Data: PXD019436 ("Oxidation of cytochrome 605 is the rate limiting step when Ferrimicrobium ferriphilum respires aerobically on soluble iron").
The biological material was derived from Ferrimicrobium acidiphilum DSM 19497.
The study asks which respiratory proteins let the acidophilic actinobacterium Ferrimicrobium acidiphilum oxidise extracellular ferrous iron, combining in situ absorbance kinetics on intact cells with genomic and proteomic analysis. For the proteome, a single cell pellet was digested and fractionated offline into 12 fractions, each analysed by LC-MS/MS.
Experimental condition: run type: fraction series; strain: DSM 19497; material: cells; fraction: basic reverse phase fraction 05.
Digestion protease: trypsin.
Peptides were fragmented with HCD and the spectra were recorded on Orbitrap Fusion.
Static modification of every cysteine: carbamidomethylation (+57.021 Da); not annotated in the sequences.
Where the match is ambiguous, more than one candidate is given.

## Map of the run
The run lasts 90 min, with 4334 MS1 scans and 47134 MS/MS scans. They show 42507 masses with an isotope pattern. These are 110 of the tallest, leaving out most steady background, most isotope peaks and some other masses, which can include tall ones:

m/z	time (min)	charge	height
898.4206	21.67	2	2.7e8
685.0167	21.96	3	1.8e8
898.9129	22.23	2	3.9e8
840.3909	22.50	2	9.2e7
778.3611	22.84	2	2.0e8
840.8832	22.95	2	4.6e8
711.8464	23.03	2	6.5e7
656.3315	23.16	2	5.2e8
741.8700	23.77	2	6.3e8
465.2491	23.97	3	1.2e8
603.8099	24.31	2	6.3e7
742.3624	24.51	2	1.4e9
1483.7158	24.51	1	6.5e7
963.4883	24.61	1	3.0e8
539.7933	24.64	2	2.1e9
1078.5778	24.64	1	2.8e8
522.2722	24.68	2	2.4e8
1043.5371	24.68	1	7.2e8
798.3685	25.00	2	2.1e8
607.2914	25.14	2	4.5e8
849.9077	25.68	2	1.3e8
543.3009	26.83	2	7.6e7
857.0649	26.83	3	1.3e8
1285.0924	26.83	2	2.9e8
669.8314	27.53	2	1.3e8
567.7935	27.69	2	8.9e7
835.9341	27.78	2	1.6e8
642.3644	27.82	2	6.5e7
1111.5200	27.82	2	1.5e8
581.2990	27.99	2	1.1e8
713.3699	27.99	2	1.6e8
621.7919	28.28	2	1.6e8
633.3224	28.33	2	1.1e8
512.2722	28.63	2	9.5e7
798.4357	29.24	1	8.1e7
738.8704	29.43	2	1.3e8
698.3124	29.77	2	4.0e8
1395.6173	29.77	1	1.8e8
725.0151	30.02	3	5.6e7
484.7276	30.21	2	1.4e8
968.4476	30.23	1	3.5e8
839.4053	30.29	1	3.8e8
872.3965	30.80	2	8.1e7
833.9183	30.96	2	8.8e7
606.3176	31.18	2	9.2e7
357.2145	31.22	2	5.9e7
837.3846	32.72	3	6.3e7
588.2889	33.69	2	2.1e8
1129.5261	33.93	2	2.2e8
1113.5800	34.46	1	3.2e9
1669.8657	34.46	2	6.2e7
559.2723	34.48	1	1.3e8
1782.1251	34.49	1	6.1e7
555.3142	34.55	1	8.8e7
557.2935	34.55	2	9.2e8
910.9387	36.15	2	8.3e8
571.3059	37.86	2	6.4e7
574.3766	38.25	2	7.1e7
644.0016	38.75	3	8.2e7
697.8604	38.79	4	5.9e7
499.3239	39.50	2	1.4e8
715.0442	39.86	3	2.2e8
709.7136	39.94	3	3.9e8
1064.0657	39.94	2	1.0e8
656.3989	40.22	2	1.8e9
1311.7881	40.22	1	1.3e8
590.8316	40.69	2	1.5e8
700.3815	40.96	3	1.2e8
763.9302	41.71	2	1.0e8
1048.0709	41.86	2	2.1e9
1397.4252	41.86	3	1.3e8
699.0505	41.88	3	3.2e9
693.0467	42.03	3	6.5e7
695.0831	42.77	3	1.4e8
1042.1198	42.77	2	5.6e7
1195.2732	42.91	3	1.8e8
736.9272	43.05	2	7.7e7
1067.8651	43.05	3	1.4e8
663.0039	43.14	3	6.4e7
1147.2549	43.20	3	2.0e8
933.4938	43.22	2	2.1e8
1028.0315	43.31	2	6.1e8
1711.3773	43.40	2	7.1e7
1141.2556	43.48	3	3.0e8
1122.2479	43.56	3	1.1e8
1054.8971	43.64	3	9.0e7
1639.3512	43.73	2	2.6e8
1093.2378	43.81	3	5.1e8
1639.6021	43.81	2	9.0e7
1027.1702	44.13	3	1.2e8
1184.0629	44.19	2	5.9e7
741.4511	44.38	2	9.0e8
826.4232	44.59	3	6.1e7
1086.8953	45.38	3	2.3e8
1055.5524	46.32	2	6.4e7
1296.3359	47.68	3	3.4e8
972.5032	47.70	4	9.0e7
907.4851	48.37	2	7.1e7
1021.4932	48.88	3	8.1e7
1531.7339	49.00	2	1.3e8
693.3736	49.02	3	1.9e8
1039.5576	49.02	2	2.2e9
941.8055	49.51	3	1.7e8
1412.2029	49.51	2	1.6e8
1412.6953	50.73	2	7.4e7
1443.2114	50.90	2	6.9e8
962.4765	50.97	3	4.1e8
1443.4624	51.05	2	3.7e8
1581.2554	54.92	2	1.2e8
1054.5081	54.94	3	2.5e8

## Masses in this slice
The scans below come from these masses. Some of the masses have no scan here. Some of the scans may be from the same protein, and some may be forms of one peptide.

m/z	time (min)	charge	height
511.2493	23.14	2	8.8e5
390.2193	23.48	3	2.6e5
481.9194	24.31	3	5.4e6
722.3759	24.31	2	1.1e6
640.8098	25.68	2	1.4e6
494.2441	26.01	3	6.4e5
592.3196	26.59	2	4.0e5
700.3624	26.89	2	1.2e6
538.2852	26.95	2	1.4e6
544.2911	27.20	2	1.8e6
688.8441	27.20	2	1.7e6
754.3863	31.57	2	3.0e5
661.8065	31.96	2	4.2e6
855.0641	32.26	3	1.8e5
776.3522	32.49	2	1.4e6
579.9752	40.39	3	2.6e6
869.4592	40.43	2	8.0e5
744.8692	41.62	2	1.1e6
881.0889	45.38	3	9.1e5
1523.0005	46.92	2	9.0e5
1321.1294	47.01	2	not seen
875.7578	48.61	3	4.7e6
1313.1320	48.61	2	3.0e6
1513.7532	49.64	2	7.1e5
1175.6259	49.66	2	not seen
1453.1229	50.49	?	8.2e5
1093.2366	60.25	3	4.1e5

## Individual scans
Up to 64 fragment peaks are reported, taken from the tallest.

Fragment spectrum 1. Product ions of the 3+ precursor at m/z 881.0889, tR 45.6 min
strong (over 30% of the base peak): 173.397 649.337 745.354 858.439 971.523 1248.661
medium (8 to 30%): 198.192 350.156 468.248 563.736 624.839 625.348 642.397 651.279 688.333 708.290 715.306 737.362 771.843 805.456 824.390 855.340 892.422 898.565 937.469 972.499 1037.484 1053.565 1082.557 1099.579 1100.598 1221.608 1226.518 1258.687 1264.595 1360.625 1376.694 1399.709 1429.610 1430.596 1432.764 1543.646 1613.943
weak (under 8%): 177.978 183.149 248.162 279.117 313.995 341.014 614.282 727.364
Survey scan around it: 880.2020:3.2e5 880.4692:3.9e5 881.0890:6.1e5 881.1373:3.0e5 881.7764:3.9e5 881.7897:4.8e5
Interpretation: MFASDVGM[+15.9949]STTVDALQLLGGYGYTK - very strong, 99%
Marked peaks: 248.162 -> y2+, 279.117 -> b2+, 350.156 -> b3+, 468.248 -> y4+, 614.282 -> y5-NH3+, 651.279 -> b6+, 688.333 -> y6+, 745.354 -> y7+, 855.340 -> b8+, 858.439 -> y8+, 971.523 -> y9+, 1082.557 -> y10-NH3+, 1099.579 -> y10+, 1429.610 -> b14+

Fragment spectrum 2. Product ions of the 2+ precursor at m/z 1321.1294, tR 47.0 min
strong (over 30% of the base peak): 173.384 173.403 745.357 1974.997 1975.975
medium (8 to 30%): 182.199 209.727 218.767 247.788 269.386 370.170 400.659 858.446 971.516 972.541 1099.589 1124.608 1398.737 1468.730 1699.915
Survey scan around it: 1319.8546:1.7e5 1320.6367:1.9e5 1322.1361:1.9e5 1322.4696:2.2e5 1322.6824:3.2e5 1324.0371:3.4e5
Same neutral mass as scan 1, in a different charge state. A modification may sit on another residue here, which would move the fragments between the two sites. Shared peaks include scan 1's y7+, y8+, y9+ and y10+.
Interpretation: M[+15.9949]FASDVGMSTTVDALQLLGGYGYTK - moderate, 80% / MFASDVGM[+15.9949]STTVDALQLLGGYGYTK - very weak, 10%
Marked peaks, assuming the first: 745.357 -> y7+, 858.446 -> y8+, 971.516 -> y9+, 1099.589 -> y10+, 1398.737 -> y13+, 1699.915 -> y16+, 1974.997 -> y19+

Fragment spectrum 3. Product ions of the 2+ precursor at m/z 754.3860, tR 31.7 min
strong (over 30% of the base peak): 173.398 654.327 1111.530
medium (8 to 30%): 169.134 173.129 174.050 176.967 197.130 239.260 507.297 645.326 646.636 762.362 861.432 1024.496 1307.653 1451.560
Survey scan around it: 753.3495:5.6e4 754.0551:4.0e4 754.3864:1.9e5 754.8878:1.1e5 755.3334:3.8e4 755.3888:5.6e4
Interpretation: SIPVSYVEEETVR - strong, 90%
Marked peaks: 169.134 -> PV-CO internal, 173.129 -> a2+, 197.130 -> PV internal, 645.326 -> y11-H2O++, 654.327 -> y11++, 762.362 -> y6+, 861.432 -> y7+, 1024.496 -> y8+, 1111.530 -> y9+, 1307.653 -> y11+

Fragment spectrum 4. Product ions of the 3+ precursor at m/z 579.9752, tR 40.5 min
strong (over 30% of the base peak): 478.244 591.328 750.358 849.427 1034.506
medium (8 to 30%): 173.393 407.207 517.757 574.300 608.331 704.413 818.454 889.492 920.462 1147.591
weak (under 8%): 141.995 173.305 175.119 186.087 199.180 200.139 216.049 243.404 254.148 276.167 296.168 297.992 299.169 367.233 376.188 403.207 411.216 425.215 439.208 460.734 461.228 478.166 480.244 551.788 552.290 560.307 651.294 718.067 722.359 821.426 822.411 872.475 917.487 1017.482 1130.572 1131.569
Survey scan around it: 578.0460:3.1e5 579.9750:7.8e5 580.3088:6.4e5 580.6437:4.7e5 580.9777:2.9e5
Interpretation: FGPHPDVVANLIAMTR - very strong, 99%
Marked peaks: 175.119 -> y1+, 186.087 -> AN internal, 276.167 -> y2+, 296.168 -> y5++, 299.169 -> ANL internal, 407.207 -> y3+, 411.216 -> a4+, 425.215 -> b8++, 439.208 -> b4+, 460.734 -> b9++, 478.244 -> y4+, 517.757 -> b10++, 574.300 -> b11++, 591.328 -> y5+, 651.294 -> b6+, 704.413 -> y6+, 722.359 -> a7+, 750.358 -> b7+, 818.454 -> y7+, 821.426 -> a8+, 849.427 -> b8+, 889.492 -> y8+, 920.462 -> b9+, 1017.482 -> b10-NH3+, 1034.506 -> b10+, 1130.572 -> b11-NH3+, 1131.569 -> b11-NH3+ 13C, 1147.591 -> b11+

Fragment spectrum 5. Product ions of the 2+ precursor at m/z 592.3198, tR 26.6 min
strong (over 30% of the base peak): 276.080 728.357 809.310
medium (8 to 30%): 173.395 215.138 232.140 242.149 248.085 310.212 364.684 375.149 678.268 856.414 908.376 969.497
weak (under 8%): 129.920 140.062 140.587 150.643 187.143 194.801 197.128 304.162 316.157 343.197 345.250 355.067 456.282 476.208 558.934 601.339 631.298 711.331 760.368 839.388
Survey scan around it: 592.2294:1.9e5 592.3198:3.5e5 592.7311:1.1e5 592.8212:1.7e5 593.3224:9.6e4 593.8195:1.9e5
Interpretation: ITLQPPTEER - very strong, 99%
Marked peaks: 187.143 -> a2+, 197.128 -> b2-H2O+, 215.138 -> b2+, 242.149 -> LQ internal, 304.162 -> y2+, 310.212 -> b3-H2O+, 316.157 -> y5++, 343.197 -> TLQ internal, 364.684 -> y6++, 456.282 -> b4+, 631.298 -> y5+, 711.331 -> y6-NH3+, 728.357 -> y6+, 839.388 -> y7-NH3+, 856.414 -> y7+, 969.497 -> y8+

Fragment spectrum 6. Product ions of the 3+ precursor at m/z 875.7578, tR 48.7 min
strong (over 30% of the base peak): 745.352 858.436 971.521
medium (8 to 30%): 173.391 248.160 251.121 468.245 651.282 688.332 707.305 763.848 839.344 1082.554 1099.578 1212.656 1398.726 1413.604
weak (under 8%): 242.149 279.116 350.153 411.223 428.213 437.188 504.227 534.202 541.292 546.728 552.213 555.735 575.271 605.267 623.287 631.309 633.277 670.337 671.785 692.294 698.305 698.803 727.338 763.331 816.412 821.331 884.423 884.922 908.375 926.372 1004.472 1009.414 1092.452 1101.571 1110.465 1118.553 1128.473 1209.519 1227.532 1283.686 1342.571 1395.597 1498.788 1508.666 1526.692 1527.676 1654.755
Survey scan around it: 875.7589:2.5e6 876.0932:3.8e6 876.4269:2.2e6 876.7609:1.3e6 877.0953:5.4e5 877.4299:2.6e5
Compared with scan 1, this peptide measures about 15.99 Da lighter. Shared peaks include that scan's b6+, y2+, y4+, y6+, y7+, y8+, y9+ and y10+. Moved by the same mass: that scan's b8+ to 839.344, b14+ to 1413.604.
Interpretation: MFASDVGMSTTVDALQLLGGYGYTK - very strong, 99%
Marked peaks: 242.149 -> LQ internal, 248.160 -> y2+, 251.121 -> a2+, 279.116 -> b2+, 350.153 -> b3+, 411.223 -> y3+, 428.213 -> DALQ internal, 437.188 -> b4+, 468.245 -> y4+, 534.202 -> b5-H2O+, 541.292 -> y10-H2O++, 552.213 -> b5+, 623.287 -> a6+, 631.309 -> y5+, 633.277 -> b6-H2O+, 651.282 -> b6+, 688.332 -> y6+, 727.338 -> y7-H2O+, 745.352 -> y7+, 821.331 -> b8-H2O+, 839.344 -> b8+, 858.436 -> y8+, 908.375 -> b9-H2O+, 926.372 -> b9+, 971.521 -> y9+, 1009.414 -> b10-H2O+, 1082.554 -> y10-NH3+, 1099.578 -> y10+, 1110.465 -> b11-H2O+, 1128.473 -> b11+, 1209.519 -> b12-H2O+, 1212.656 -> y11+, 1227.532 -> b12+, 1283.686 -> y12+, 1342.571 -> b13+, 1395.597 -> b14-H2O+, 1398.726 -> y13+, 1413.604 -> b14+, 1508.666 -> b15-H2O+, 1526.692 -> b15+, 1654.755 -> b16+

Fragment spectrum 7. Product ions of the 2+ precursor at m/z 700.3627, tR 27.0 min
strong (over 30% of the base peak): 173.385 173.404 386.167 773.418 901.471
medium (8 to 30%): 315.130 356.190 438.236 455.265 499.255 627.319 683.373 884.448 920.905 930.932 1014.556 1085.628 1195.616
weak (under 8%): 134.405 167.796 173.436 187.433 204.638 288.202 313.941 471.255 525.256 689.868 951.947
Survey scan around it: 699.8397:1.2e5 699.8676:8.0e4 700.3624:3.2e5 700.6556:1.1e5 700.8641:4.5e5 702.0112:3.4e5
Interpretation: no reliable match

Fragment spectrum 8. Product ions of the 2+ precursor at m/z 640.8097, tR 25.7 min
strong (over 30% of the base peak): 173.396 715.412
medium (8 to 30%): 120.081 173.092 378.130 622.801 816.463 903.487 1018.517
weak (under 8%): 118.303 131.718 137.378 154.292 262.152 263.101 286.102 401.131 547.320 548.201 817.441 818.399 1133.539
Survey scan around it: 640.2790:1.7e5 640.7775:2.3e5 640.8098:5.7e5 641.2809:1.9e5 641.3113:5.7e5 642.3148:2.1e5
Interpretation: FDDSTPATAISR - very strong, 99%
Marked peaks: 120.081 -> immonium F, 173.092 -> AT internal, 262.152 -> y2+, 263.101 -> b2+, 378.130 -> b3+, 547.320 -> y5+, 548.201 -> b5-H2O+, 715.412 -> y7+, 816.463 -> y8+, 903.487 -> y9+, 1018.517 -> y10+, 1133.539 -> y11+

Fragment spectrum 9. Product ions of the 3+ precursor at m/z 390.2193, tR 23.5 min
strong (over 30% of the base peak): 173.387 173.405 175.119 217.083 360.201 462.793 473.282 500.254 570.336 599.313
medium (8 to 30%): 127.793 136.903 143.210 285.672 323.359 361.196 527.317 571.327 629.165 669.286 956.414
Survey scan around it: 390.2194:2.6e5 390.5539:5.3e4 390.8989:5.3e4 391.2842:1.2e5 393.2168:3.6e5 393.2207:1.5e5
Interpretation: DEVRVPIANR - very strong, 99%
Marked peaks: 175.119 -> y1+, 217.083 -> a2+, 285.672 -> y5++, 360.201 -> y3+, 462.793 -> y8++, 473.282 -> y4+, 500.254 -> b4+, 527.317 -> y9++, 570.336 -> y5+, 599.313 -> b5+

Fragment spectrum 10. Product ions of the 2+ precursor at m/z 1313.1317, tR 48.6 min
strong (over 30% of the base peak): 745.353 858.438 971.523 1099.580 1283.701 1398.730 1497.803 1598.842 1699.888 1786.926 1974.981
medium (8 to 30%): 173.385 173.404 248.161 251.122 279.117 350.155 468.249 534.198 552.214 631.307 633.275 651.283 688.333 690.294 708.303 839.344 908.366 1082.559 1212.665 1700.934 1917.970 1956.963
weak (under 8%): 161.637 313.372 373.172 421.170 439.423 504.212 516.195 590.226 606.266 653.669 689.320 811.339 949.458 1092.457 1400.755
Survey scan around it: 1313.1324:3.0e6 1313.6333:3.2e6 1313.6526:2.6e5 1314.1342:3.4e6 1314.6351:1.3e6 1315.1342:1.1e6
The same neutral mass as scan 6, at another charge and at about the same time. The peaks in common include scan 6's y6+, y7+, y8+, y9+, y10+, y11+, y12+ and y13+.
Interpretation: MFASDVGMSTTVDALQLLGGYGYTK - very strong, 99%
Marked peaks: 248.161 -> y2+, 251.122 -> a2+, 279.117 -> b2+, 350.155 -> b3+, 373.172 -> ASDV internal, 421.170 -> FASD internal, 468.249 -> y4+, 534.198 -> b5-H2O+, 552.214 -> b5+, 631.307 -> y5+, 633.275 -> b6-H2O+, 651.283 -> b6+, 688.333 -> y6+, 690.294 -> b7-H2O+, 708.303 -> b7+, 745.353 -> y7+, 839.344 -> b8+, 858.438 -> y8+, 908.366 -> b9-H2O+, 971.523 -> y9+, 1082.559 -> y10-NH3+, 1099.580 -> y10+, 1212.665 -> y11+, 1283.701 -> y12+, 1398.730 -> y13+, 1497.803 -> y14+, 1598.842 -> y15+, 1699.888 -> y16+, 1786.926 -> y17+, 1917.970 -> y18+, 1956.963 -> y19-H2O+, 1974.981 -> y19+

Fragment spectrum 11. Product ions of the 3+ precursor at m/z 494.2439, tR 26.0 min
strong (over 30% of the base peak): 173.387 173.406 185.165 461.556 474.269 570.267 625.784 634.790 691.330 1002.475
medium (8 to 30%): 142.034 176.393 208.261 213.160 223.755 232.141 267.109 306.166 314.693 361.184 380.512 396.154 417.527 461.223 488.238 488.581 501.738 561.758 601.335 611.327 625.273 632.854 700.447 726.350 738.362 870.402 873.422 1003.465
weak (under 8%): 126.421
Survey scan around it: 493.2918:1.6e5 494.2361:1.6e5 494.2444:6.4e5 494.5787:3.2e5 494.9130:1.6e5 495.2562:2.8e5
Interpretation: VLQ[+0.9840]HEFDHLEGR - very strong, 99%
Marked peaks: 185.165 -> a2+, 213.160 -> b2+, 232.141 -> y2+, 267.109 -> Q[+0.9840]H internal, 306.166 -> y5++, 361.184 -> y3+, 380.512 -> y9+++, 396.154 -> Q[+0.9840]HE internal, 461.223 -> y11+++, 461.556 -> y11+++ 13C, 474.269 -> y4+, 488.238 -> precursor-H2O+++, 501.738 -> y8++, 561.758 -> y9-NH3++, 570.267 -> y9++, 611.327 -> y5+, 625.784 -> y10-H2O++, 634.790 -> y10++, 691.330 -> y11++, 726.350 -> y6+, 870.402 -> b7+, 873.422 -> y7+, 1002.475 -> y8+

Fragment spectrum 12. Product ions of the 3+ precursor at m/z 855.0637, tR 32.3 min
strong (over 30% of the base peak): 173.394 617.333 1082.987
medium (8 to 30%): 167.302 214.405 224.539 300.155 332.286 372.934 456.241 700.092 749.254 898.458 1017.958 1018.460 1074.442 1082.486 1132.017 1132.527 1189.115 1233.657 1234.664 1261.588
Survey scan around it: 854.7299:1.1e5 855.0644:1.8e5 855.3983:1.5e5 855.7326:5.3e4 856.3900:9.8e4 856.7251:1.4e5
Interpretation: GELVEDNSTENIFTDPQHPYTR selected as M+1 - strong, 90%
Marked peaks: 300.155 -> b3+, 898.458 -> y7+, 1017.958 -> y17++, 1018.460 -> y17++ 13C, 1074.442 -> b10+, 1082.486 -> y18++, 1082.987 -> y18++ 13C, 1132.017 -> y19++, 1132.527 -> y19++ 13C, 1261.588 -> y10+

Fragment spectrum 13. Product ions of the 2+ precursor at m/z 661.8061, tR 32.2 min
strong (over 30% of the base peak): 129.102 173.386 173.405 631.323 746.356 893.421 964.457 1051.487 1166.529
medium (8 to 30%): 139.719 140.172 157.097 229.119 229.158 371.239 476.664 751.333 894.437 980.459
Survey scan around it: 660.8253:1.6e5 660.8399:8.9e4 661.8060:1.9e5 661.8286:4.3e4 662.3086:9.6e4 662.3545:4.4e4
Interpretation: GVDSAFDMEPVR - very strong, 99%
Marked peaks: 129.102 -> a2+, 157.097 -> b2+, 371.239 -> y3+, 631.323 -> y5+, 746.356 -> y6+, 893.421 -> y7+, 964.457 -> y8+, 1051.487 -> y9+

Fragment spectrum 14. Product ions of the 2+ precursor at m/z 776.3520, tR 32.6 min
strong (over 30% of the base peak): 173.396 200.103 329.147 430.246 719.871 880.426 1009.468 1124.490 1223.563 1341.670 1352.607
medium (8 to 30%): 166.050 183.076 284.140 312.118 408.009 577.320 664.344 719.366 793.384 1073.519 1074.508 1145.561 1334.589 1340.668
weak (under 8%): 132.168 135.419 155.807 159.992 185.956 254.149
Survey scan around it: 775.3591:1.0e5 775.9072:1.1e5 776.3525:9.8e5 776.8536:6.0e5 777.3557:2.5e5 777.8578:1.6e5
Interpretation: AQEVDESESFPWK - very strong, 99%
Marked peaks: 183.076 -> b2-NH3+, 200.103 -> b2+, 284.140 -> PW internal, 312.118 -> b3-NH3+, 329.147 -> b3+, 430.246 -> y3+, 577.320 -> y4+, 664.344 -> y5+, 793.384 -> y6+, 880.426 -> y7+, 1009.468 -> y8+, 1124.490 -> y9+, 1223.563 -> y10+, 1334.589 -> y11-H2O+, 1352.607 -> y11+

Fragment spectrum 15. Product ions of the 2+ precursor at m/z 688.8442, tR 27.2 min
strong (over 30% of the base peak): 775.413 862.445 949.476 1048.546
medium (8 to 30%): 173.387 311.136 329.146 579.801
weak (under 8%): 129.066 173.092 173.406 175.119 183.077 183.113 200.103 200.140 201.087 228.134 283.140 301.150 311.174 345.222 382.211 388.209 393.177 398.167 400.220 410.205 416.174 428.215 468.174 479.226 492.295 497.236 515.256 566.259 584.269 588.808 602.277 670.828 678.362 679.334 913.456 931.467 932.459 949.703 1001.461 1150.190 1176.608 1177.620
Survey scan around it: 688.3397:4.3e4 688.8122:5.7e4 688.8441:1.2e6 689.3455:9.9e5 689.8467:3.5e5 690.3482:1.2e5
Interpretation: EAQVSSPGEFAVR - very strong, 99%
Marked peaks: 173.092 -> a2+, 175.119 -> y1+, 183.077 -> b2-H2O+, 200.103 -> AQ internal, 200.140 -> QV-CO internal, 201.087 -> b2+, 228.134 -> QV internal, 301.150 -> a3+, 311.136 -> b3-H2O+, 329.146 -> b3+, 345.222 -> y3+, 388.209 -> y7++, 400.220 -> a4+, 410.205 -> b4-H2O+, 428.215 -> b4+, 492.295 -> y4+, 497.236 -> b5-H2O+, 515.256 -> b5+, 579.801 -> y11-H2O++, 584.269 -> b6-H2O+, 588.808 -> y11++, 602.277 -> b6+, 678.362 -> y6+, 775.413 -> y7+, 862.445 -> y8+, 931.467 -> y9-H2O+, 932.459 -> y9-NH3+, 949.476 -> y9+, 1048.546 -> y10+, 1176.608 -> y11+, 1177.620 -> y11+ 13C

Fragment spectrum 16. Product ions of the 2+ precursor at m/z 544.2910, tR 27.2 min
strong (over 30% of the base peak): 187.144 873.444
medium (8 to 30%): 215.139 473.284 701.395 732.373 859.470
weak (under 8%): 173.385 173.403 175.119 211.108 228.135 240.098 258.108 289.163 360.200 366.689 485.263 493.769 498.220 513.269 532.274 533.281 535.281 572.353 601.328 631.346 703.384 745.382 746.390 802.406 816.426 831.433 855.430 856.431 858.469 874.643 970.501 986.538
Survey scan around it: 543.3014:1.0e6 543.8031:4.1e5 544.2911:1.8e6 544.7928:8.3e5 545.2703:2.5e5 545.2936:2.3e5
Interpretation: TIGDQ[+0.9840]VLANR - very strong, 99%
Marked peaks: 175.119 -> y1+, 187.144 -> a2+, 215.139 -> b2+, 289.163 -> y2+, 360.200 -> y3+, 473.284 -> y4+, 493.769 -> y9++, 498.220 -> b5-H2O+, 572.353 -> y5+, 701.395 -> y6+, 816.426 -> y7+, 855.430 -> y8-H2O+, 856.431 -> y8-H2O+ 13C, 873.444 -> y8+, 986.538 -> y9+

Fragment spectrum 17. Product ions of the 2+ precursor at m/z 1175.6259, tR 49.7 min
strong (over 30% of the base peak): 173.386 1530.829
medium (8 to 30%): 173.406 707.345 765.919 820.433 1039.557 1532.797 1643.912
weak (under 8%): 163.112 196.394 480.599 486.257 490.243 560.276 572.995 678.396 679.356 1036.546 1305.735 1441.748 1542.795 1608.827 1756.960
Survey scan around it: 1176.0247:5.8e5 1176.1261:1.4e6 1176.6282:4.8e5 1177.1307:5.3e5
Interpretation: FMTDVLLPQGLVTAADLNLYR - strong, 90%
Marked peaks: 678.396 -> y5+, 707.345 -> b6+, 765.919 -> y14++, 820.433 -> b7+, 1036.546 -> y9+, 1530.829 -> y14+, 1643.912 -> y15+

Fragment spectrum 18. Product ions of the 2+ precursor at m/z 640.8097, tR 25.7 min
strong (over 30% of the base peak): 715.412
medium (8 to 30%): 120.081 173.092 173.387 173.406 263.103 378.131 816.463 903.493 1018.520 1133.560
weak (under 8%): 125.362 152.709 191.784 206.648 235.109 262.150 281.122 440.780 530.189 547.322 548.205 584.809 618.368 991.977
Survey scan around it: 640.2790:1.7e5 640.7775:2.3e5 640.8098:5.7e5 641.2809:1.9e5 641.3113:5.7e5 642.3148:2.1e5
Same precursor as scan 8 and at about the same time. The peaks in common include that scan's b2+, b3+, y2+, y5+, y7+, y8+, y9+ and y10+.
Interpretation: FDDSTPATAISR - very strong, 99%
Marked peaks: 120.081 -> immonium F, 173.092 -> AT internal, 235.109 -> a2+, 262.150 -> y2+, 263.103 -> b2+, 378.131 -> b3+, 547.322 -> y5+, 548.205 -> b5-H2O+, 715.412 -> y7+, 816.463 -> y8+, 903.493 -> y9+, 1018.520 -> y10+

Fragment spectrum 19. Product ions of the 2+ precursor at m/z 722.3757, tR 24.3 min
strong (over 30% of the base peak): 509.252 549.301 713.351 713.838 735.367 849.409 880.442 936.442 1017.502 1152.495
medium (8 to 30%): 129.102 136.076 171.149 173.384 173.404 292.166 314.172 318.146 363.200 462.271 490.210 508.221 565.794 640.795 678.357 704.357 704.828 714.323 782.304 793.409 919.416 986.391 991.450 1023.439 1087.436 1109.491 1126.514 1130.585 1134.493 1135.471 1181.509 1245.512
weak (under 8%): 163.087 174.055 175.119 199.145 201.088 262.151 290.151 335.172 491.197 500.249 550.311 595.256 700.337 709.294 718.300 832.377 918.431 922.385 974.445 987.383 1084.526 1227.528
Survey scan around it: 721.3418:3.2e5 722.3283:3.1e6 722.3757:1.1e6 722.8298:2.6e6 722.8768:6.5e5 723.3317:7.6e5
Interpretation: EALLHSDTSITTR - very strong, 99%
Marked peaks: 175.119 -> y1+, 201.088 -> b2+, 314.172 -> b3+, 500.249 -> y9-H2O++, 509.252 -> y9++, 565.794 -> y10++, 793.409 -> y7+, 849.409 -> b8-H2O+, 880.442 -> y8+, 936.442 -> b9-H2O+, 1017.502 -> y9+, 1130.585 -> y10+

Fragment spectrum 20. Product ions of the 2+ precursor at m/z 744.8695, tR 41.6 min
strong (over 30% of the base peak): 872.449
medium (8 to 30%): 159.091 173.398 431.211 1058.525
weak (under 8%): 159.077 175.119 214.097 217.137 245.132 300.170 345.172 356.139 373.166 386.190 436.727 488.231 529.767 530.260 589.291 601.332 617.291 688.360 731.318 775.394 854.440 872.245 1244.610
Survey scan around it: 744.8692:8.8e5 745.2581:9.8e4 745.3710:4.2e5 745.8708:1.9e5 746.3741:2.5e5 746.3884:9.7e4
Interpretation: MLWWPSSPSLER - very strong, 99%
Marked peaks: 159.091 -> immonium W, 175.119 -> y1+, 217.137 -> a2+, 245.132 -> b2+, 300.170 -> LW internal, 345.172 -> WW-CO internal, 373.166 -> WW internal, 431.211 -> b3+, 436.727 -> y8++, 529.767 -> y9++, 601.332 -> y5+, 617.291 -> b4+, 688.360 -> y6+, 775.394 -> y7+, 854.440 -> y8-H2O+, 872.449 -> y8+, 1058.525 -> y9+, 1244.610 -> y10+

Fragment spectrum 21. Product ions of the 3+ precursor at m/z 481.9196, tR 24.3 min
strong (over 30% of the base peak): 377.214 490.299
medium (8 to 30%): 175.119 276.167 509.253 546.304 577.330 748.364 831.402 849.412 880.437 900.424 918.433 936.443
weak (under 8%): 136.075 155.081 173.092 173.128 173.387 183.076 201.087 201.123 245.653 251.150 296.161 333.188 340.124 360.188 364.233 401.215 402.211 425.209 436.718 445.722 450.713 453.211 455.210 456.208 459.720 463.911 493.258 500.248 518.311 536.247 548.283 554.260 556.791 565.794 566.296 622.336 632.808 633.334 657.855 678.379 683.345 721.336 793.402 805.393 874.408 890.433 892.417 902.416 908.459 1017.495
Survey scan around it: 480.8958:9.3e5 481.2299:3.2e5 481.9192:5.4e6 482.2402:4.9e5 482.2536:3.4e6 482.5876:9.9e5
Same neutral mass as scan 19, at another charge and at about the same time. Recurring here: that scan's b2+, y1+, y7+, y8+, y9+, y9++ and y10++.
Interpretation: EALLHSDTSITTR - very strong, 99%
Marked peaks: 173.092 -> a2+, 173.128 -> SI-CO internal, 175.119 -> y1+, 183.076 -> b2-H2O+, 201.087 -> b2+, 201.123 -> SI internal, 245.653 -> y4++, 251.150 -> LH internal, 276.167 -> y2+, 296.161 -> b3-H2O+, 340.124 -> HSD internal, 360.188 -> y3-NH3+, 364.233 -> LLH internal, 377.214 -> y3+, 425.209 -> b8-H2O++, 453.211 -> LHSD internal, 490.299 -> y4+, 500.248 -> y9-H2O++, 509.253 -> y9++, 546.304 -> b5-H2O+, 556.791 -> y10-H2O++, 565.794 -> y10++, 566.296 -> y10++ 13C, 577.330 -> y5+, 622.336 -> y11++, 633.334 -> b6-H2O+, 657.855 -> y12++, 678.379 -> y6+, 748.364 -> b7-H2O+, 793.402 -> y7+, 849.412 -> b8-H2O+, 880.437 -> y8+, 936.443 -> b9-H2O+, 1017.495 -> y9+

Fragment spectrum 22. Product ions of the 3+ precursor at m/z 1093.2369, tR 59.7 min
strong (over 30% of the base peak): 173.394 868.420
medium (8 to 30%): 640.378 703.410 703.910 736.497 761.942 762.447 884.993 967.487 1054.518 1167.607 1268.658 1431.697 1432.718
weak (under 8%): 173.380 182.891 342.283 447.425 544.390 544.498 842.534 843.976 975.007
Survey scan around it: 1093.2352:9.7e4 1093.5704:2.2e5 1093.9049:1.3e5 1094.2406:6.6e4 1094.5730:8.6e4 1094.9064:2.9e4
Interpretation: no confident match

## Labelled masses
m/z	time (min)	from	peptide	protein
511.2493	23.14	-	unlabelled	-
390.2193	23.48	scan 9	DEVRVPIANR	acdA3
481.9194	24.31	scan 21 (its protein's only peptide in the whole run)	EALLHSDTSITTR	PhoU domain-containing protein (A0A0D8FUD1) (rests on one peptide)
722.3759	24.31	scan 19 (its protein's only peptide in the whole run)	EALLHSDTSITTR	PhoU domain-containing protein (A0A0D8FUD1) (rests on one peptide)
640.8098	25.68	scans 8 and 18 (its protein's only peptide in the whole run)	FDDSTPATAISR	Glycosyl transferases group 1 (A0A0D8FX07) (rests on one peptide)
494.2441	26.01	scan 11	VLQ[+0.9840]HEFDHLEGR	def
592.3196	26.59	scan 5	ITLQPPTEER	frr
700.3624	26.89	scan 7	unlabelled	-
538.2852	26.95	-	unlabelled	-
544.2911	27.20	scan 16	TIGDQ[+0.9840]VLANR	def
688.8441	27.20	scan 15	EAQVSSPGEFAVR	mfd
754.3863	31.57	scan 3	SIPVSYVEEETVR	mfd
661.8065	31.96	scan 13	GVDSAFDMEPVR	pgk
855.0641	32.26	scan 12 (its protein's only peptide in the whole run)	GELVEDNSTENIFTDPQHPYTR selected as M+1	oppF1 (rests on one peptide)
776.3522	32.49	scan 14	AQEVDESESFPWK	acdA3
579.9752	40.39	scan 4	FGPHPDVVANLIAMTR	mfd
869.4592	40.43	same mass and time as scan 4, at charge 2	FGPHPDVVANLIAMTR	mfd
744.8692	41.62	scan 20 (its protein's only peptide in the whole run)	MLWWPSSPSLER	rebM (rests on one peptide)
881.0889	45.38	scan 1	MFASDVGM[+15.9949]STTVDALQLLGGYGYTK	acdA3
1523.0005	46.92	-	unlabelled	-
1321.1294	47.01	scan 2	M[+15.9949]FASDVGMSTTVDALQLLGGYGYTK (site uncertain)	acdA3
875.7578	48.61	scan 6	MFASDVGMSTTVDALQLLGGYGYTK	acdA3
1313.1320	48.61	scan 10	MFASDVGMSTTVDALQLLGGYGYTK	acdA3
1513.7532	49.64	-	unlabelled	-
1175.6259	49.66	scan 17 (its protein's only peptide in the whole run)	FMTDVLLPQGLVTAADLNLYR	fas6 (rests on one peptide)
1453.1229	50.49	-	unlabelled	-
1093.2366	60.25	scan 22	unlabelled	-

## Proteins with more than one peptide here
- Scans 1, 2, 6, 9, 10 and 14: 3 peptides of Acyl-CoA dehydrogenase (acdA3, A0A0D8FWK1). These scans cover residues 49-61, 234-243 and 342-366 of its 402 residues.
- Scans 3, 4 and 15: 3 peptides of Transcription-repair-coupling factor (mfd, A0A0D8FXS6). These scans cover residues 155-167, 989-1001 and 1028-1043 of its 1126 residues.
- Scans 11 and 16: 2 peptides of Peptide deformylase (def, A0A0D8FST1). These scans cover residues 8-17 and 127-138 of its 163 residues.